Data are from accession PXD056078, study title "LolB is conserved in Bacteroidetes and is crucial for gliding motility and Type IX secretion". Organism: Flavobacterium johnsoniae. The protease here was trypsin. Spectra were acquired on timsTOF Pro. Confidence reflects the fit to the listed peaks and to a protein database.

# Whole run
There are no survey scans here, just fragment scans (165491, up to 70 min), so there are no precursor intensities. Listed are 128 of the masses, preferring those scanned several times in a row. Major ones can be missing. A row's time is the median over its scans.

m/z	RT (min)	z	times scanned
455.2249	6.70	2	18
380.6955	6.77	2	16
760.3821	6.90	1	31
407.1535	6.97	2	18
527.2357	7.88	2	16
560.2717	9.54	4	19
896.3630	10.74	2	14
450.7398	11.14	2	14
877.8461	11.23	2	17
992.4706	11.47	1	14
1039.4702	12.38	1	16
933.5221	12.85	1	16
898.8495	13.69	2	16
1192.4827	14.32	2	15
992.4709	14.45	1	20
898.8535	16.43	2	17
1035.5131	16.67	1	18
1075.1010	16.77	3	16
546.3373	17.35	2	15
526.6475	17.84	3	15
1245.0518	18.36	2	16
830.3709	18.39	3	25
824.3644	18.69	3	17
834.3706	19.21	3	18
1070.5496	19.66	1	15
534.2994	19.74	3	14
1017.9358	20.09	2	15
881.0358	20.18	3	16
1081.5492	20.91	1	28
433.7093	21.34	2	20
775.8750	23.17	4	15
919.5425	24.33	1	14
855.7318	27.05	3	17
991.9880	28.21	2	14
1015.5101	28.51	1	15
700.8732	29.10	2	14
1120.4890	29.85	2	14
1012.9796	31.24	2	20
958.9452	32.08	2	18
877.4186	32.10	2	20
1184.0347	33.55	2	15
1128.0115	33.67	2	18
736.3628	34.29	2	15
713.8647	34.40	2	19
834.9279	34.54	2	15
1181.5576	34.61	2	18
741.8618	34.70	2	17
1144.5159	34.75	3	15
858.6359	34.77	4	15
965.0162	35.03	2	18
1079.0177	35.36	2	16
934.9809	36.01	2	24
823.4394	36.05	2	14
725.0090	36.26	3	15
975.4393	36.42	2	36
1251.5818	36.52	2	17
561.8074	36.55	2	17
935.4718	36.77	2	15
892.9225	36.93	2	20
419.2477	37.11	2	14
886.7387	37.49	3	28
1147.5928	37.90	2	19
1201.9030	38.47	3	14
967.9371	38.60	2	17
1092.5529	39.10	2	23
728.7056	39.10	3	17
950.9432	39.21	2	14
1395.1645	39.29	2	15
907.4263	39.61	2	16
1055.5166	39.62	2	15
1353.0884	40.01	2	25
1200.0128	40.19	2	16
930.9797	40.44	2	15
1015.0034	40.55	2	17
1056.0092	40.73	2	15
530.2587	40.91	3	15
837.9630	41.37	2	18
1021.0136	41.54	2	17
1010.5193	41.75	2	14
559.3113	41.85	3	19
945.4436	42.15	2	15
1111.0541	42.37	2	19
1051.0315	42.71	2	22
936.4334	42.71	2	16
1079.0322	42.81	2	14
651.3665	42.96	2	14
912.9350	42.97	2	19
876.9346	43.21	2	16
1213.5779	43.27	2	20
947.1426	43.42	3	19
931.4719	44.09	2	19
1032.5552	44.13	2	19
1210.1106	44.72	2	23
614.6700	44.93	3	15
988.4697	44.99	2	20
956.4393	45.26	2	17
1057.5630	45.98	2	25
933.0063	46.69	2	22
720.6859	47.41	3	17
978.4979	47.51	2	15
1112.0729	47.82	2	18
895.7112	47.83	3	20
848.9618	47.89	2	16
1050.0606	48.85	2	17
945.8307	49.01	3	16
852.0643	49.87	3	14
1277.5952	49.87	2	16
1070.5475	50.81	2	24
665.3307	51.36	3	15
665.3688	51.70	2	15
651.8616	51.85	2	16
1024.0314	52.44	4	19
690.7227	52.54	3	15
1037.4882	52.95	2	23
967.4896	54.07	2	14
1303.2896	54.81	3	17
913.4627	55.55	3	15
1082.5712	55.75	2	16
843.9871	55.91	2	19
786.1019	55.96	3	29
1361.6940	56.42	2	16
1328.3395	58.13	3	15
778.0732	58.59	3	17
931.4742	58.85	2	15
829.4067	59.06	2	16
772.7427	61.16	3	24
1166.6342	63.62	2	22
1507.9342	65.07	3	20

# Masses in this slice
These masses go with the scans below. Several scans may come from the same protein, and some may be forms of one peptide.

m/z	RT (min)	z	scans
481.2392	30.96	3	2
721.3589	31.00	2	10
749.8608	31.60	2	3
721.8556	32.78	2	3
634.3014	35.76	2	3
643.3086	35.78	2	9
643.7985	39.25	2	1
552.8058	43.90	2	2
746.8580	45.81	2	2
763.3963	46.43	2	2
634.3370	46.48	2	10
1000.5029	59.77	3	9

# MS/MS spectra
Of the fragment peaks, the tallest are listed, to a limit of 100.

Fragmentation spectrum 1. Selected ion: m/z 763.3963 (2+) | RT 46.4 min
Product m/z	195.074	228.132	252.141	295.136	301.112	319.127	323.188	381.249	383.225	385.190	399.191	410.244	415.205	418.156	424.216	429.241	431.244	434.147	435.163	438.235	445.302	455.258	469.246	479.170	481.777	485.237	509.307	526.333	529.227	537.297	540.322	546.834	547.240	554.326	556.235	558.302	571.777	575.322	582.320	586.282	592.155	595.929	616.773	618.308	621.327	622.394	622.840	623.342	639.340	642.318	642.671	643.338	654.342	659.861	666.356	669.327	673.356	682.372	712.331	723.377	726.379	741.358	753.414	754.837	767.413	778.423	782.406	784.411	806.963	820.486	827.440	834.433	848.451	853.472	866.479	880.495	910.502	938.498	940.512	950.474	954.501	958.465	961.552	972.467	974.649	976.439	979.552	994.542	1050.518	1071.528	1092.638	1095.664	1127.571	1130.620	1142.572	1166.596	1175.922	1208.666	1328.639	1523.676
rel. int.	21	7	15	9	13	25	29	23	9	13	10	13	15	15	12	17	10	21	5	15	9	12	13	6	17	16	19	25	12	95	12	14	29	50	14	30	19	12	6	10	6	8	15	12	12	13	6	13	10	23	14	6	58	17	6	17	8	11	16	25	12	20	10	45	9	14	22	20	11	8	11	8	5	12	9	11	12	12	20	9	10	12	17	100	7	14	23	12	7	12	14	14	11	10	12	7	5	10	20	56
Annotation:
319.127  y(4)
434.147  y(5)
547.240  y(6)
972.467  y(10)
1071.528  y(11)
228.132  b(3)
455.258  b(5)
554.326  b(6)
866.479  b(9)
979.552  b(10)
1092.638  b(11)
301.112  y(4)-H2O
529.227  y(6)-H2O
642.318  y(7)-H2O
438.235  b(5)-NH3
537.297  b(6)-NH3
848.451  b(9)-H2O
961.552  b(10)-H2O
526.333  a(6)
654.342  int(PQSIID)
Shortlist:
1. VGALNVPQSIIDAGGD (confidence 0.90)
From: TonB-dependent receptor, plug (Fjoh_1490, A5FJU2)

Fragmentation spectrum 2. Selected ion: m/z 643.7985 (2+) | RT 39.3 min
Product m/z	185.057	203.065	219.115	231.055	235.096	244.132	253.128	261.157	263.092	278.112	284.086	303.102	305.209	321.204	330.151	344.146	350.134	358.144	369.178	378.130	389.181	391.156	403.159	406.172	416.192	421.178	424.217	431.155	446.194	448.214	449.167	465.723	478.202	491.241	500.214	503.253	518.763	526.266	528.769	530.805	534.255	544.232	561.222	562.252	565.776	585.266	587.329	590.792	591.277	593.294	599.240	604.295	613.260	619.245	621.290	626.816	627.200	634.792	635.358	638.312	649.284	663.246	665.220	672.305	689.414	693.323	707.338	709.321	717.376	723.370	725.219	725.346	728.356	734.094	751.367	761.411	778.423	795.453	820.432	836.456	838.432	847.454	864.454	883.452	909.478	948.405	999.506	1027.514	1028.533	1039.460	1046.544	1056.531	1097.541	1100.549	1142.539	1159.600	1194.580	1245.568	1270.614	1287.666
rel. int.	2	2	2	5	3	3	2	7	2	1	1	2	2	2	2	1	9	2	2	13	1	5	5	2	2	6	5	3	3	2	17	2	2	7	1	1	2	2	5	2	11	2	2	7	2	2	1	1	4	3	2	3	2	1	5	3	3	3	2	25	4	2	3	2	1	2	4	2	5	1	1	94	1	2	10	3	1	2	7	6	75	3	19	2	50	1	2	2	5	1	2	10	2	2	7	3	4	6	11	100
Annotation:
491.241  y(4)
638.312  y(5)
725.346  y(6)
838.432  y(7)
909.478  y(8)
1056.531  y(9)
528.769  y(9)++
378.130  b(3)
449.167  b(4)
562.252  b(5)
649.284  b(6)
621.290  y(5)-NH3
707.338  y(6)-H2O
431.155  b(4)-H2O
203.065  a(2)
350.134  a(3)
534.255  a(5)
634.792  p-H2O++
219.115  int(FA)
Shortlist:
1. N[Deamidated]DFALSFNETK (confidence 0.98)
From: TonB-dependent receptor, plug (Fjoh_1490, A5FJU2)

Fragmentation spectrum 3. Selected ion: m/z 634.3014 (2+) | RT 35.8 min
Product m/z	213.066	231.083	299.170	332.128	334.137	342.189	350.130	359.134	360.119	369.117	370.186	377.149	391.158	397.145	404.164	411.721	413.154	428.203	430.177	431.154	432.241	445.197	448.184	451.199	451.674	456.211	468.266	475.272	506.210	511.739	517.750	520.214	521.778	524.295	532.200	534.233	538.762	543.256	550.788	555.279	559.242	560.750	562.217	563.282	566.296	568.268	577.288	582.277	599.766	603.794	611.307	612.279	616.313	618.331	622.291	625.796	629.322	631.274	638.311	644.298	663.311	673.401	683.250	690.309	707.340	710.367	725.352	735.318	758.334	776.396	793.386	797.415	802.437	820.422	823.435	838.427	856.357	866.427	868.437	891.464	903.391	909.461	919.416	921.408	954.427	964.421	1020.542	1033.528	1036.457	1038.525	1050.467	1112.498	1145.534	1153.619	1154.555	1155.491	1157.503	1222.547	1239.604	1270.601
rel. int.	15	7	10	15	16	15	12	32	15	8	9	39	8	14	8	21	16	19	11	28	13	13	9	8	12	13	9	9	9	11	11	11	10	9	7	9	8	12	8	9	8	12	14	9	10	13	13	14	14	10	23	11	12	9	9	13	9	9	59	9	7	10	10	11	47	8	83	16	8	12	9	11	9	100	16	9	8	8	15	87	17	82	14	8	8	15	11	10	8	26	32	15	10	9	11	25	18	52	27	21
Annotation:
638.311  y(5)
707.340  y(6)
820.422  y(7)
891.464  y(8)
1038.525  y(9)
577.288  y(10)++
377.149  b(3)
448.184  b(4)
690.309  y(6)-NH3
568.268  y(10)-H2O++
359.134  b(3)-H2O
360.119  b(3)-NH3
430.177  b(4)-H2O
431.154  b(4)-NH3
543.256  b(5)-H2O
612.279  b(6)-H2O
625.796  p-NH3++
Shortlist:
1. NDFALS[Dehydrated]FNETK (confidence 0.55)
2. NDFALSFNET[Dehydrated]K (confidence 0.20)
3. NDFALSFNE[Dehydrated]TK (confidence 0.10)
4. something else (confidence 0.15)
Localization is not certain.
From: TonB-dependent receptor, plug (Fjoh_1490, A5FJU2)

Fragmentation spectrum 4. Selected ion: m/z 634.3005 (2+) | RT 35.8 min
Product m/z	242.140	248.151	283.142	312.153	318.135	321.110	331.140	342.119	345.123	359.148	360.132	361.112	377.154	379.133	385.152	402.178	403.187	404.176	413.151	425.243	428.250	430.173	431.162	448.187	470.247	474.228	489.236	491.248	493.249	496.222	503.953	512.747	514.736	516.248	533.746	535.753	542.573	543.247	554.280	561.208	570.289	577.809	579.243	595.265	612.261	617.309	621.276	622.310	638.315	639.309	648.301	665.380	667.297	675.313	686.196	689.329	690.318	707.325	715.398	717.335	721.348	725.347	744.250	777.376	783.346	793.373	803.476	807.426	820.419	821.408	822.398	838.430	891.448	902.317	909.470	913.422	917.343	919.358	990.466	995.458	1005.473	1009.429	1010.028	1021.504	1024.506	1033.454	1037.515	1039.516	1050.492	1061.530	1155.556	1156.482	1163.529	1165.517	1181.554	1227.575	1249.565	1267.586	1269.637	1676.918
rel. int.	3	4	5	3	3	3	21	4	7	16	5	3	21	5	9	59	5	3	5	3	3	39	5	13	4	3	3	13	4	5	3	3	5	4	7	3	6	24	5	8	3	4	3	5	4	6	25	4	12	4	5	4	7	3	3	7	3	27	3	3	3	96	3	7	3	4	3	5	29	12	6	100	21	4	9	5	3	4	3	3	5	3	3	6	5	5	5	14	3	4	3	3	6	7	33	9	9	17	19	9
Relative to scan 2, this peptide measures about 19.00 Da lighter. The peaks in common include that scan's y(4), y(5), y(6), y(7) and y(8). Shifted by that mass: that scan's b(4) to 430.173.
Annotation:
491.248  y(4)
638.315  y(5)
725.347  y(6)
838.430  y(7)
909.470  y(8)
430.173  b(4)
820.419  y(7)-H2O
821.408  y(7)-NH3
1039.516  y(9)-NH3
413.151  b(4)-NH3
331.140  a(3)
402.178  a(4)
Shortlist:
1. ND[Dehydrated]FALSFNETK (confidence 0.70)
2. something else (confidence 0.30)
From: TonB-dependent receptor, plug (Fjoh_1490, A5FJU2), if the peptide is right

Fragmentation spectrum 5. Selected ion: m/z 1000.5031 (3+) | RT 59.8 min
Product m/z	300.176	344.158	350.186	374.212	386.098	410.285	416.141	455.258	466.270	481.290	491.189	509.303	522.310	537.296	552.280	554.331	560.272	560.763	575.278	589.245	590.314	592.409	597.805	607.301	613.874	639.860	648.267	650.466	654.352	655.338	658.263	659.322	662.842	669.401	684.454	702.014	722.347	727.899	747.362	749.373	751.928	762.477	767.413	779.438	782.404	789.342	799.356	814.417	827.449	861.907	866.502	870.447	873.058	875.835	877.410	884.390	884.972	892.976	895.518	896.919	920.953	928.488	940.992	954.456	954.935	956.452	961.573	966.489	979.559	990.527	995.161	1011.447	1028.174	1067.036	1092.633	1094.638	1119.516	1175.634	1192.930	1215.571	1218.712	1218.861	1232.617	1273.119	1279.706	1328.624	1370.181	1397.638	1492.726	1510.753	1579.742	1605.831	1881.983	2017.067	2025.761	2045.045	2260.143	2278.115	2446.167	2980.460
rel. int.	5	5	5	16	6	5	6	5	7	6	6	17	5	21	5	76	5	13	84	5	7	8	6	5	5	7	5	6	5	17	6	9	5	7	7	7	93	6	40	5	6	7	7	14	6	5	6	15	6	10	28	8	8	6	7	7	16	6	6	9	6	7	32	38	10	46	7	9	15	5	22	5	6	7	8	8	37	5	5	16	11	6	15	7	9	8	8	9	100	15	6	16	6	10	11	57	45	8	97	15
Relative to scan 1, this peptide measures about 1473.71 Da heavier. The peaks in common include that scan's b(5), b(6), b(10) and b(11). Shifted by that mass: that scan's y(10) to 2446.167 (y(22) here).
Annotation:
575.278  y(5)
722.347  y(6)
956.452  y(8)
1119.516  y(9)
1232.617  y(10)
1492.726  y(12)
896.919  y(16)++
2446.167  y(22)
1273.119  y(23)++
455.258  b(5)
554.331  b(6)
779.438  b(8)
979.559  b(10)
1092.633  b(11)
2278.115  b(22)
1215.571  y(10)-NH3
537.296  b(6)-NH3
2260.143  b(22)-H2O
654.352  int(PQSIID)
Shortlist:
1. VGALNVPQSIIDAGGDPYIYSFFPESSR (confidence 0.90)
From: TonB-dependent receptor, plug (Fjoh_1490, A5FJU2)

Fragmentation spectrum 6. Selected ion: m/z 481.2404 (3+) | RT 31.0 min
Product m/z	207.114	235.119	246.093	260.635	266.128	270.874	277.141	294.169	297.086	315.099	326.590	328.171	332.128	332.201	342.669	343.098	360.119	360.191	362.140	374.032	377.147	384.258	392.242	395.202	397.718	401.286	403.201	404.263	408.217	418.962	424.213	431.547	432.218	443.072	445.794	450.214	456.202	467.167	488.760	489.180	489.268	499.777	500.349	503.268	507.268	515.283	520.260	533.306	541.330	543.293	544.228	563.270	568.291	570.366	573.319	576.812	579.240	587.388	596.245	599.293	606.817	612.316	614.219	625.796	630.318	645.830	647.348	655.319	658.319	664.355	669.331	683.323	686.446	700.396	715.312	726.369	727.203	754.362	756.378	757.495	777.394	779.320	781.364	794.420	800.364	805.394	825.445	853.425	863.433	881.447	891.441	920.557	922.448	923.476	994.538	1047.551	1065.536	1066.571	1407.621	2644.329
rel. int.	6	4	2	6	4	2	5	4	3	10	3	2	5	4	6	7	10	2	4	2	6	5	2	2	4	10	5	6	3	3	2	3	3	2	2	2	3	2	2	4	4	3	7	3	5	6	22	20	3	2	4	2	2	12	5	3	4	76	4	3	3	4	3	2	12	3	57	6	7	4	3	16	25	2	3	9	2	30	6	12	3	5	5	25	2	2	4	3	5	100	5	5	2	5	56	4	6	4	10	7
Annotation:
404.263  y(3)
533.306  y(4)
647.348  y(5)
794.420  y(6)
397.718  y(6)++
881.447  y(7)
994.538  y(8)
606.817  y(10)++
377.147  b(3)
630.318  y(5)-NH3
777.394  y(6)-NH3
863.433  y(7)-H2O
432.218  y(7)-H2O++
488.760  y(8)-H2O++
1047.551  y(9)-H2O
360.119  b(3)-NH3
625.796  b(11)-NH3++
332.201  int(FAL)
Shortlist:
1. NDFALSFNETKR (confidence 0.99)
From: TonB-dependent receptor, plug (Fjoh_1490, A5FJU2)
Looks chimeric with: RHPEYAVSVLLR [z=3] - b(2) 294.169, y(3) 401.286, y(5) 587.388, b(6) 754.362, y(7) 757.495, y(8) 920.557

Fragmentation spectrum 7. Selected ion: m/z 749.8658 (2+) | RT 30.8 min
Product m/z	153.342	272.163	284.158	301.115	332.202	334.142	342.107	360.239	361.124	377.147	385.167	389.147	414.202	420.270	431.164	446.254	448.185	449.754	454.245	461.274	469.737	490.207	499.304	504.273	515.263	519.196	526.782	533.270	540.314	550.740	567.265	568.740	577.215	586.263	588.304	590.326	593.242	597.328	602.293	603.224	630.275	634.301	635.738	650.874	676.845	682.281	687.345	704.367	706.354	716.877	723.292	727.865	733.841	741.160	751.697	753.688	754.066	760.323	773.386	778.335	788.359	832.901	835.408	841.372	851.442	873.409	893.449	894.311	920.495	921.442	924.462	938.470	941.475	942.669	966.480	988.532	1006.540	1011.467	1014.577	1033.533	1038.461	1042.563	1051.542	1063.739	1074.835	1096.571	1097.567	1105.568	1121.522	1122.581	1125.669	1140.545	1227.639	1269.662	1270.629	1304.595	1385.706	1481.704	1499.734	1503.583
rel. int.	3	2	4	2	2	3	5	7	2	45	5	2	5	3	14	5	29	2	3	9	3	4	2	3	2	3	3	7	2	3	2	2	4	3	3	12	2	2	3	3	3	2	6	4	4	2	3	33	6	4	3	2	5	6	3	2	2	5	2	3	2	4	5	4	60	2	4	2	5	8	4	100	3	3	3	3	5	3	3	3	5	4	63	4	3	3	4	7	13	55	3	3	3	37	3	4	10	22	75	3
Against scan 6, the neutral mass is about 57.02 Da heavier. Recurring here: scan 6's b(3). Shifted by that mass: that scan's y(3) to 461.274, y(4) to 590.326, y(5) to 704.367, y(6) to 851.442, y(7) to 938.470.
Annotation:
360.239  y(2)
461.274  y(3)
590.326  y(4)
704.367  y(5)
851.442  y(6)
938.470  y(7)
469.737  y(7)++
1051.542  y(8)
1122.581  y(9)
1269.662  y(10)
377.147  b(3)
448.185  b(4)
1038.461  b(9)
687.345  y(5)-NH3
921.442  y(7)-NH3
1033.533  y(8)-H2O
1105.568  y(9)-NH3
431.164  b(4)-NH3
778.335  b(7)-NH3
272.163  int(ALS)
334.142  int(DFA)
Shortlist:
1. NDFALSFNETK[Carbamidomethyl]R (confidence 0.70)
2. something else (confidence 0.30)
From: TonB-dependent receptor, plug (Fjoh_1490, A5FJU2), if the peptide is right

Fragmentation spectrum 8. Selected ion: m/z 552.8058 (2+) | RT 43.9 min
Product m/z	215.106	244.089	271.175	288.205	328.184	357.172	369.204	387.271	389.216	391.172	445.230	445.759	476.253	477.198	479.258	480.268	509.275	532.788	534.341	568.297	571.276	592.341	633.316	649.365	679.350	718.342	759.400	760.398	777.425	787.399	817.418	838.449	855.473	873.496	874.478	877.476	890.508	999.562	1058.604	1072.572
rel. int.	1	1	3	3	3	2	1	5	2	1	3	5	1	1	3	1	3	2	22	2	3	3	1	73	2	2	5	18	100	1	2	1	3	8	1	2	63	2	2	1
Annotation:
288.205  y(2)
387.271  y(3)
534.341  y(4)
649.365  y(5)
777.425  y(6)
389.216  y(6)++
890.508  y(7)
445.759  y(7)++
215.106  b(2)
328.184  b(3)
571.276  b(5)
718.342  b(6)
817.418  b(7)
271.175  y(2)-NH3
760.398  y(6)-NH3
873.496  y(7)-NH3
Shortlist:
1. DVIQDFVIR (confidence 0.99)
From: TonB-dependent receptor, plug (Fjoh_1490, A5FJU2)

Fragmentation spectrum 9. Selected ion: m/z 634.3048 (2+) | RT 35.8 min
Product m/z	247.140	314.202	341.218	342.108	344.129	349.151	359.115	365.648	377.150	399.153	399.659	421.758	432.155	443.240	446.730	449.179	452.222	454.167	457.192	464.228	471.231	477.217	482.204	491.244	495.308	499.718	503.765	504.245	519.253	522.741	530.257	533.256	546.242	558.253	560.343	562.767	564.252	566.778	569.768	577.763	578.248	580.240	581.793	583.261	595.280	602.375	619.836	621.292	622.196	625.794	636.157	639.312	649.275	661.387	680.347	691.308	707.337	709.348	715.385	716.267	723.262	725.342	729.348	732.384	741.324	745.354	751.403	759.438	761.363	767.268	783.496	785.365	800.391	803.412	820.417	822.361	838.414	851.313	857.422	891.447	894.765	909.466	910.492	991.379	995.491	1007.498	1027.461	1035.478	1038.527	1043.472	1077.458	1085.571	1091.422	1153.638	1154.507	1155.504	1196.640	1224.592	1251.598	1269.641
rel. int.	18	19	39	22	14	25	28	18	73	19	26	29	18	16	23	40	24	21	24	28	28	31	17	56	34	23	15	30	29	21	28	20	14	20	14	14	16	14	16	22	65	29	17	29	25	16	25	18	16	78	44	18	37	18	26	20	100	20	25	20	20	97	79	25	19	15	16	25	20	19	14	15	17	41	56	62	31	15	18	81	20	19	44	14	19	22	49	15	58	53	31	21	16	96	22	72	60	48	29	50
Annotation: none
Shortlist: no confident match

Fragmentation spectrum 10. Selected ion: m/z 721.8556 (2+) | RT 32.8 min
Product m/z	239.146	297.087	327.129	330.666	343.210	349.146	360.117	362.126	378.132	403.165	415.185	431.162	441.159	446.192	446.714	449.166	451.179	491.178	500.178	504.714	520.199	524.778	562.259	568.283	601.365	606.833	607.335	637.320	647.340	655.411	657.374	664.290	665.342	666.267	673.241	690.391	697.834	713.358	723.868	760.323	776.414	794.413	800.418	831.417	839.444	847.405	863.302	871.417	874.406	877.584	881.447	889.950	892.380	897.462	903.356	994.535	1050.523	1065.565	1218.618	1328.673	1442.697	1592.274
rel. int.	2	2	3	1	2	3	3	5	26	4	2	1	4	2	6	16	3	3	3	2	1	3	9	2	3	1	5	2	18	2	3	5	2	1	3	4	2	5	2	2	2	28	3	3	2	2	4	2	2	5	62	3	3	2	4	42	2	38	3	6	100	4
Relative to scan 6, this peptide measures about 1.00 Da heavier. Shared peaks include that scan's y(5), y(6), y(7) and y(8).
Annotation:
647.340  y(5)
794.413  y(6)
881.447  y(7)
994.535  y(8)
1065.565  y(9)
606.833  y(10)++
378.132  b(3)
449.166  b(4)
562.259  b(5)
776.414  y(6)-H2O
524.778  y(9)-NH3++
360.117  b(3)-H2O
431.162  b(4)-H2O
892.380  b(8)-H2O
1442.697  p
Shortlist:
1. N[Deamidated]DFALSFNETKR (confidence 0.98)
From: TonB-dependent receptor, plug (Fjoh_1490, A5FJU2)

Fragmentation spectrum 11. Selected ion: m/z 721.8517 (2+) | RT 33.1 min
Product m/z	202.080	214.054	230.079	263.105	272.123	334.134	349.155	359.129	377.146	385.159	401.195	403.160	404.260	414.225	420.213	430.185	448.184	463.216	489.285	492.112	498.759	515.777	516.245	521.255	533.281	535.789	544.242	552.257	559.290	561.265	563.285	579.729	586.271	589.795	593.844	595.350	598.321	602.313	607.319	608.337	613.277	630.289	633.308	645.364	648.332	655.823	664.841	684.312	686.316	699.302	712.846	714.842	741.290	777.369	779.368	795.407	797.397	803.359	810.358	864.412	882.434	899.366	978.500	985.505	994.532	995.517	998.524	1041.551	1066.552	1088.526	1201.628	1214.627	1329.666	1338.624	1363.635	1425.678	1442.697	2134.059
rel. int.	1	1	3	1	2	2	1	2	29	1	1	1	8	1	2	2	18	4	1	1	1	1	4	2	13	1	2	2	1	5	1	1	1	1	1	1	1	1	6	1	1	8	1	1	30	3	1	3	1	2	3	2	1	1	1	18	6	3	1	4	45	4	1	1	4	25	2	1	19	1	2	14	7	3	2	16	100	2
Compared with scan 6, this peptide measures about 0.99 Da heavier. The peaks in common include scan 6's b(3) and y(3). Shifted by that mass, divided by the ion's charge: that scan's y(5) to 648.332, y(6) to 795.407, y(7) to 882.434, y(8) to 995.517, y(10)++ to 607.319.
Annotation:
404.260  y(3)
648.332  y(5)
795.407  y(6)
882.434  y(7)
995.517  y(8)
1066.552  y(9)
607.319  y(10)++
230.079  b(2)
377.146  b(3)
448.184  b(4)
561.265  b(5)
864.412  y(7)-H2O
978.500  y(8)-NH3
655.823  y(11)-H2O++
544.242  b(5)-NH3
630.289  b(6)-H2O
202.080  a(2)
349.155  a(3)
712.846  p-H2O++
1442.697  p
263.105  int(DF)
463.216  int(LSFN[Deamidated])
Shortlist:
1. NDFALSFN[Deamidated]ETKR (confidence 0.95)
From: TonB-dependent receptor, plug (Fjoh_1490, A5FJU2)

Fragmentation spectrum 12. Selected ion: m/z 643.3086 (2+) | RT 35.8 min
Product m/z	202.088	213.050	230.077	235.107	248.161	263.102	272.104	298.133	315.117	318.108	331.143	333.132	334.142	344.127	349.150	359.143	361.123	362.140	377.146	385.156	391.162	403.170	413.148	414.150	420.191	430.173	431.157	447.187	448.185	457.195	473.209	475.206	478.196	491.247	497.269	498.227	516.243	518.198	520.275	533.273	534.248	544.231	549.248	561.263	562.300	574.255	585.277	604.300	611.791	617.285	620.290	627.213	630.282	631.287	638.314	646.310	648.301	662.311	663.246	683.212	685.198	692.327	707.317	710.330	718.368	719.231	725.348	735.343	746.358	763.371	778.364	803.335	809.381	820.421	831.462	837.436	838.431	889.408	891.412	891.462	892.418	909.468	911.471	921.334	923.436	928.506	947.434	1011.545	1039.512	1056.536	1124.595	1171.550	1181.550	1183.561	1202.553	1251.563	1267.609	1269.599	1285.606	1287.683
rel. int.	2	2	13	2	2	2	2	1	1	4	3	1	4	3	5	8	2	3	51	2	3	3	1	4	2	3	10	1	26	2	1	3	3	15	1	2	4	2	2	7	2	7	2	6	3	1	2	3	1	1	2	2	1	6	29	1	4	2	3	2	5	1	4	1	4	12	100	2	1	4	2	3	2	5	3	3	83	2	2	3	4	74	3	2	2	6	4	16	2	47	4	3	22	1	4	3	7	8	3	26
Compared with scan 2, the neutral mass is about 0.98 Da lighter. The peaks in common include scan 2's y(4), y(5), y(6), y(7), y(8) and y(9). Shifted by that mass: scan 2's b(3) to 377.146, b(4) to 448.185, b(5) to 561.263, b(6) to 648.301.
Annotation:
248.161  y(2)
491.247  y(4)
638.314  y(5)
725.348  y(6)
838.431  y(7)
909.468  y(8)
1056.536  y(9)
230.077  b(2)
377.146  b(3)
448.185  b(4)
561.263  b(5)
648.301  b(6)
820.421  y(7)-H2O
891.462  y(8)-H2O
1039.512  y(9)-NH3
213.050  b(2)-NH3
430.173  b(4)-H2O
431.157  b(4)-NH3
630.282  b(6)-H2O
349.150  a(3)
420.191  a(4)
533.273  a(5)
1285.606  p
235.107  int(SF)
263.102  int(DF)
334.142  int(DFA)
391.162  int(FNE)
478.196  int(SFNE)
Shortlist:
1. NDFALSFNETK (confidence 0.99)
From: TonB-dependent receptor, plug (Fjoh_1490, A5FJU2)

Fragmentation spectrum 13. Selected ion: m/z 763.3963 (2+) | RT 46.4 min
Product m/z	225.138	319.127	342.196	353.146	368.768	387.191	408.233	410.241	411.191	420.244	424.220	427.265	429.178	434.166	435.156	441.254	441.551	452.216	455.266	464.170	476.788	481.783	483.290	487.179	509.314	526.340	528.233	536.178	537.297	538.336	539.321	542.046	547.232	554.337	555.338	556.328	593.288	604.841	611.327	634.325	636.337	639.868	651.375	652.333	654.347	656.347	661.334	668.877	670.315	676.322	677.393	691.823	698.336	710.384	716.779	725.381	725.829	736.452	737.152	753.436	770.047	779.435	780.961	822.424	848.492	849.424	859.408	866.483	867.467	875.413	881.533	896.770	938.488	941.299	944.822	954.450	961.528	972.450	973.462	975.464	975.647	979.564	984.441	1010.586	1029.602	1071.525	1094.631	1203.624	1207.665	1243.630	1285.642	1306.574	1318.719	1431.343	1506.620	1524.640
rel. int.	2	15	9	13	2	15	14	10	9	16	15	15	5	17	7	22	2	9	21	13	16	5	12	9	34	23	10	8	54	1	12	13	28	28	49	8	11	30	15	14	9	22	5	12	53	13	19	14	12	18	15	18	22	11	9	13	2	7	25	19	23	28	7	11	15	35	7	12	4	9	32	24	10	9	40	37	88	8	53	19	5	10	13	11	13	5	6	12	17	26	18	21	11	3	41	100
Same precursor as scan 1 and at about the same time. Shared peaks include scan 1's b(5), b(6), b(9), b(10), y(4), y(6), y(10) and y(11).
Annotation:
319.127  y(4)
547.232  y(6)
875.413  y(9)
972.450  y(10)
1071.525  y(11)
455.266  b(5)
554.337  b(6)
651.375  b(7)
779.435  b(8)
866.483  b(9)
979.564  b(10)
1207.665  b(12)
954.450  y(10)-H2O
537.297  b(6)-NH3
961.528  b(10)-H2O
1318.719  b(14)-NH3
427.265  a(5)
539.321  int(PQSII)
654.347  int(PQSIID)
Shortlist:
1. VGALNVPQSIIDAGGD (confidence 0.65)
2. something else (confidence 0.35)
From: TonB-dependent receptor, plug (Fjoh_1490, A5FJU2), if the peptide is right

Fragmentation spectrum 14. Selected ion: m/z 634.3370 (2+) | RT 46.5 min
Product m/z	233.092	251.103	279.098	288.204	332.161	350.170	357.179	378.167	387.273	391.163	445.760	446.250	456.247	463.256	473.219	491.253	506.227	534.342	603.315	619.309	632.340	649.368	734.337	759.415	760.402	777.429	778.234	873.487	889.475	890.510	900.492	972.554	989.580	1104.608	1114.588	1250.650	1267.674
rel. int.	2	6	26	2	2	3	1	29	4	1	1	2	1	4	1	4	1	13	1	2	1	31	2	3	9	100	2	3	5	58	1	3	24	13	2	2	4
Relative to scan 8, this peptide measures about 163.06 Da heavier. The peaks in common include scan 8's y(2), y(3), y(4), y(5), y(6), y(7) and y(7)++. Moved by the same mass: scan 8's b(2) to 378.167 (b(3) here), b(3) to 491.253 (b(4) here), b(5) to 734.337 (b(6) here).
Annotation:
288.204  y(2)
387.273  y(3)
534.342  y(4)
649.368  y(5)
777.429  y(6)
890.510  y(7)
445.760  y(7)++
989.580  y(8)
1104.608  y(9)
279.098  b(2)
378.167  b(3)
491.253  b(4)
619.309  b(5)
734.337  b(6)
632.340  y(5)-NH3
759.415  y(6)-H2O
760.402  y(6)-NH3
873.487  y(7)-NH3
972.554  y(8)-NH3
251.103  a(2)
350.170  a(3)
463.256  a(4)
1267.674  p
357.179  int(IQD)
391.163  int(QDF)
456.247  int(DVIQ)
Shortlist:
1. YDVIQDFVIR (confidence 0.99)
From: TonB-dependent receptor, plug (Fjoh_1490, A5FJU2)

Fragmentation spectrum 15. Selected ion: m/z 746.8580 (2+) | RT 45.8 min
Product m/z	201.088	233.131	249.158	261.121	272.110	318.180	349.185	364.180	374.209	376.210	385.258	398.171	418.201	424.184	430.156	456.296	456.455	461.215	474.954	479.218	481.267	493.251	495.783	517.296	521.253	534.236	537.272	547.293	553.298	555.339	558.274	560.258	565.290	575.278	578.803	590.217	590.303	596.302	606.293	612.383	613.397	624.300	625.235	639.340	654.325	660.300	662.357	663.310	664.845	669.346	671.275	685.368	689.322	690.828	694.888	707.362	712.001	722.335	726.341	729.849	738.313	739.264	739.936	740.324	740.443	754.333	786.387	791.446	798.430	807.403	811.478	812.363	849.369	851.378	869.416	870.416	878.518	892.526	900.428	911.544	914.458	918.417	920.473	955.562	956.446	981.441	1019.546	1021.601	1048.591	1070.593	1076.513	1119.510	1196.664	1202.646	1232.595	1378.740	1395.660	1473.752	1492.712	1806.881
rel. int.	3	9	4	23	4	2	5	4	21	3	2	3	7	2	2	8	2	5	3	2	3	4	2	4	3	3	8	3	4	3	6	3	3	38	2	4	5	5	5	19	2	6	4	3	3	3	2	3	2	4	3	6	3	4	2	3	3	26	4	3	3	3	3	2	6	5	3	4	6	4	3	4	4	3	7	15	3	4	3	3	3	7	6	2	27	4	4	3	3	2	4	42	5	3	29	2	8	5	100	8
Relative to scan 5, the neutral mass is about 1506.79 Da lighter. Shared peaks include scan 5's y(5), y(8), y(9) and y(10).
Annotation:
349.185  y(3)
575.278  y(5)
869.416  y(7)
956.446  y(8)
1119.510  y(9)
560.258  y(9)++
1232.595  y(10)
1395.660  y(11)
261.121  b(2)
374.209  b(3)
537.272  b(4)
624.300  b(5)
689.322  y(11)-H2O++
606.293  b(5)-H2O
900.428  b(7)-H2O
233.131  a(2)
1492.712  p
398.171  int(YSF)
Shortlist:
1. PYIYSFFPESSR (confidence 0.99)
From: TonB-dependent receptor, plug (Fjoh_1490, A5FJU2)

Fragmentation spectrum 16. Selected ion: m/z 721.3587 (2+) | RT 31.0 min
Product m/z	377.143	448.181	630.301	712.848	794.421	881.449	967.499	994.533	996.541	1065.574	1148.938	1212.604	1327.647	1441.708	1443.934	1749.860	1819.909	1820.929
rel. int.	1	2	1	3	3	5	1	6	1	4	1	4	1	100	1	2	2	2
Same neutral mass as scan 6, in a different charge state and at about the same time. The peaks in common include scan 6's b(3), y(6), y(7) and y(8).
Annotation:
794.421  y(6)
881.449  y(7)
994.533  y(8)
1065.574  y(9)
1327.647  y(11)
377.143  b(3)
448.181  b(4)
712.848  p-NH3++
1441.708  p
Shortlist:
1. NDFALSFNETKR (confidence 0.90)
From: TonB-dependent receptor, plug (Fjoh_1490, A5FJU2)

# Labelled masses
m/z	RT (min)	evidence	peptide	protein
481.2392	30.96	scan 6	NDFALSFNETKR	TonB-dependent receptor, plug (A5FJU2)
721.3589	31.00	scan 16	NDFALSFNETKR	TonB-dependent receptor, plug (A5FJU2)
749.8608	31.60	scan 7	NDFALSFNETK[Carbamidomethyl]R (uncertain)	TonB-dependent receptor, plug (A5FJU2), if the peptide is right
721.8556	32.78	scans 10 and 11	N[Deamidated]DFALSFNETKR	TonB-dependent receptor, plug (A5FJU2)
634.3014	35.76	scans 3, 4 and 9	ND[Dehydrated]FALSFNETK (uncertain)	TonB-dependent receptor, plug (A5FJU2), if the peptide is right
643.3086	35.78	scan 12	NDFALSFNETK	TonB-dependent receptor, plug (A5FJU2)
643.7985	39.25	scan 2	N[Deamidated]DFALSFNETK	TonB-dependent receptor, plug (A5FJU2)
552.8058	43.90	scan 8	DVIQDFVIR	TonB-dependent receptor, plug (A5FJU2)
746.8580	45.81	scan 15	PYIYSFFPESSR	TonB-dependent receptor, plug (A5FJU2)
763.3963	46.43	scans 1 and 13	VGALNVPQSIIDAGGD	TonB-dependent receptor, plug (A5FJU2)
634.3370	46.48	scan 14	YDVIQDFVIR	TonB-dependent receptor, plug (A5FJU2)
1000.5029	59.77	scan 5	VGALNVPQSIIDAGGDPYIYSFFPESSR	TonB-dependent receptor, plug (A5FJU2)

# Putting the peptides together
- Scans 1, 2, 3, 5, 6, 8, 10, 11, 12, 14, 15 and 16: 7 peptides of TonB-dependent receptor, plug (Fjoh_1490, A5FJU2). These scans cover residues 755-804 of its 948 residues. Scans 4, 7 and 13 may belong here too.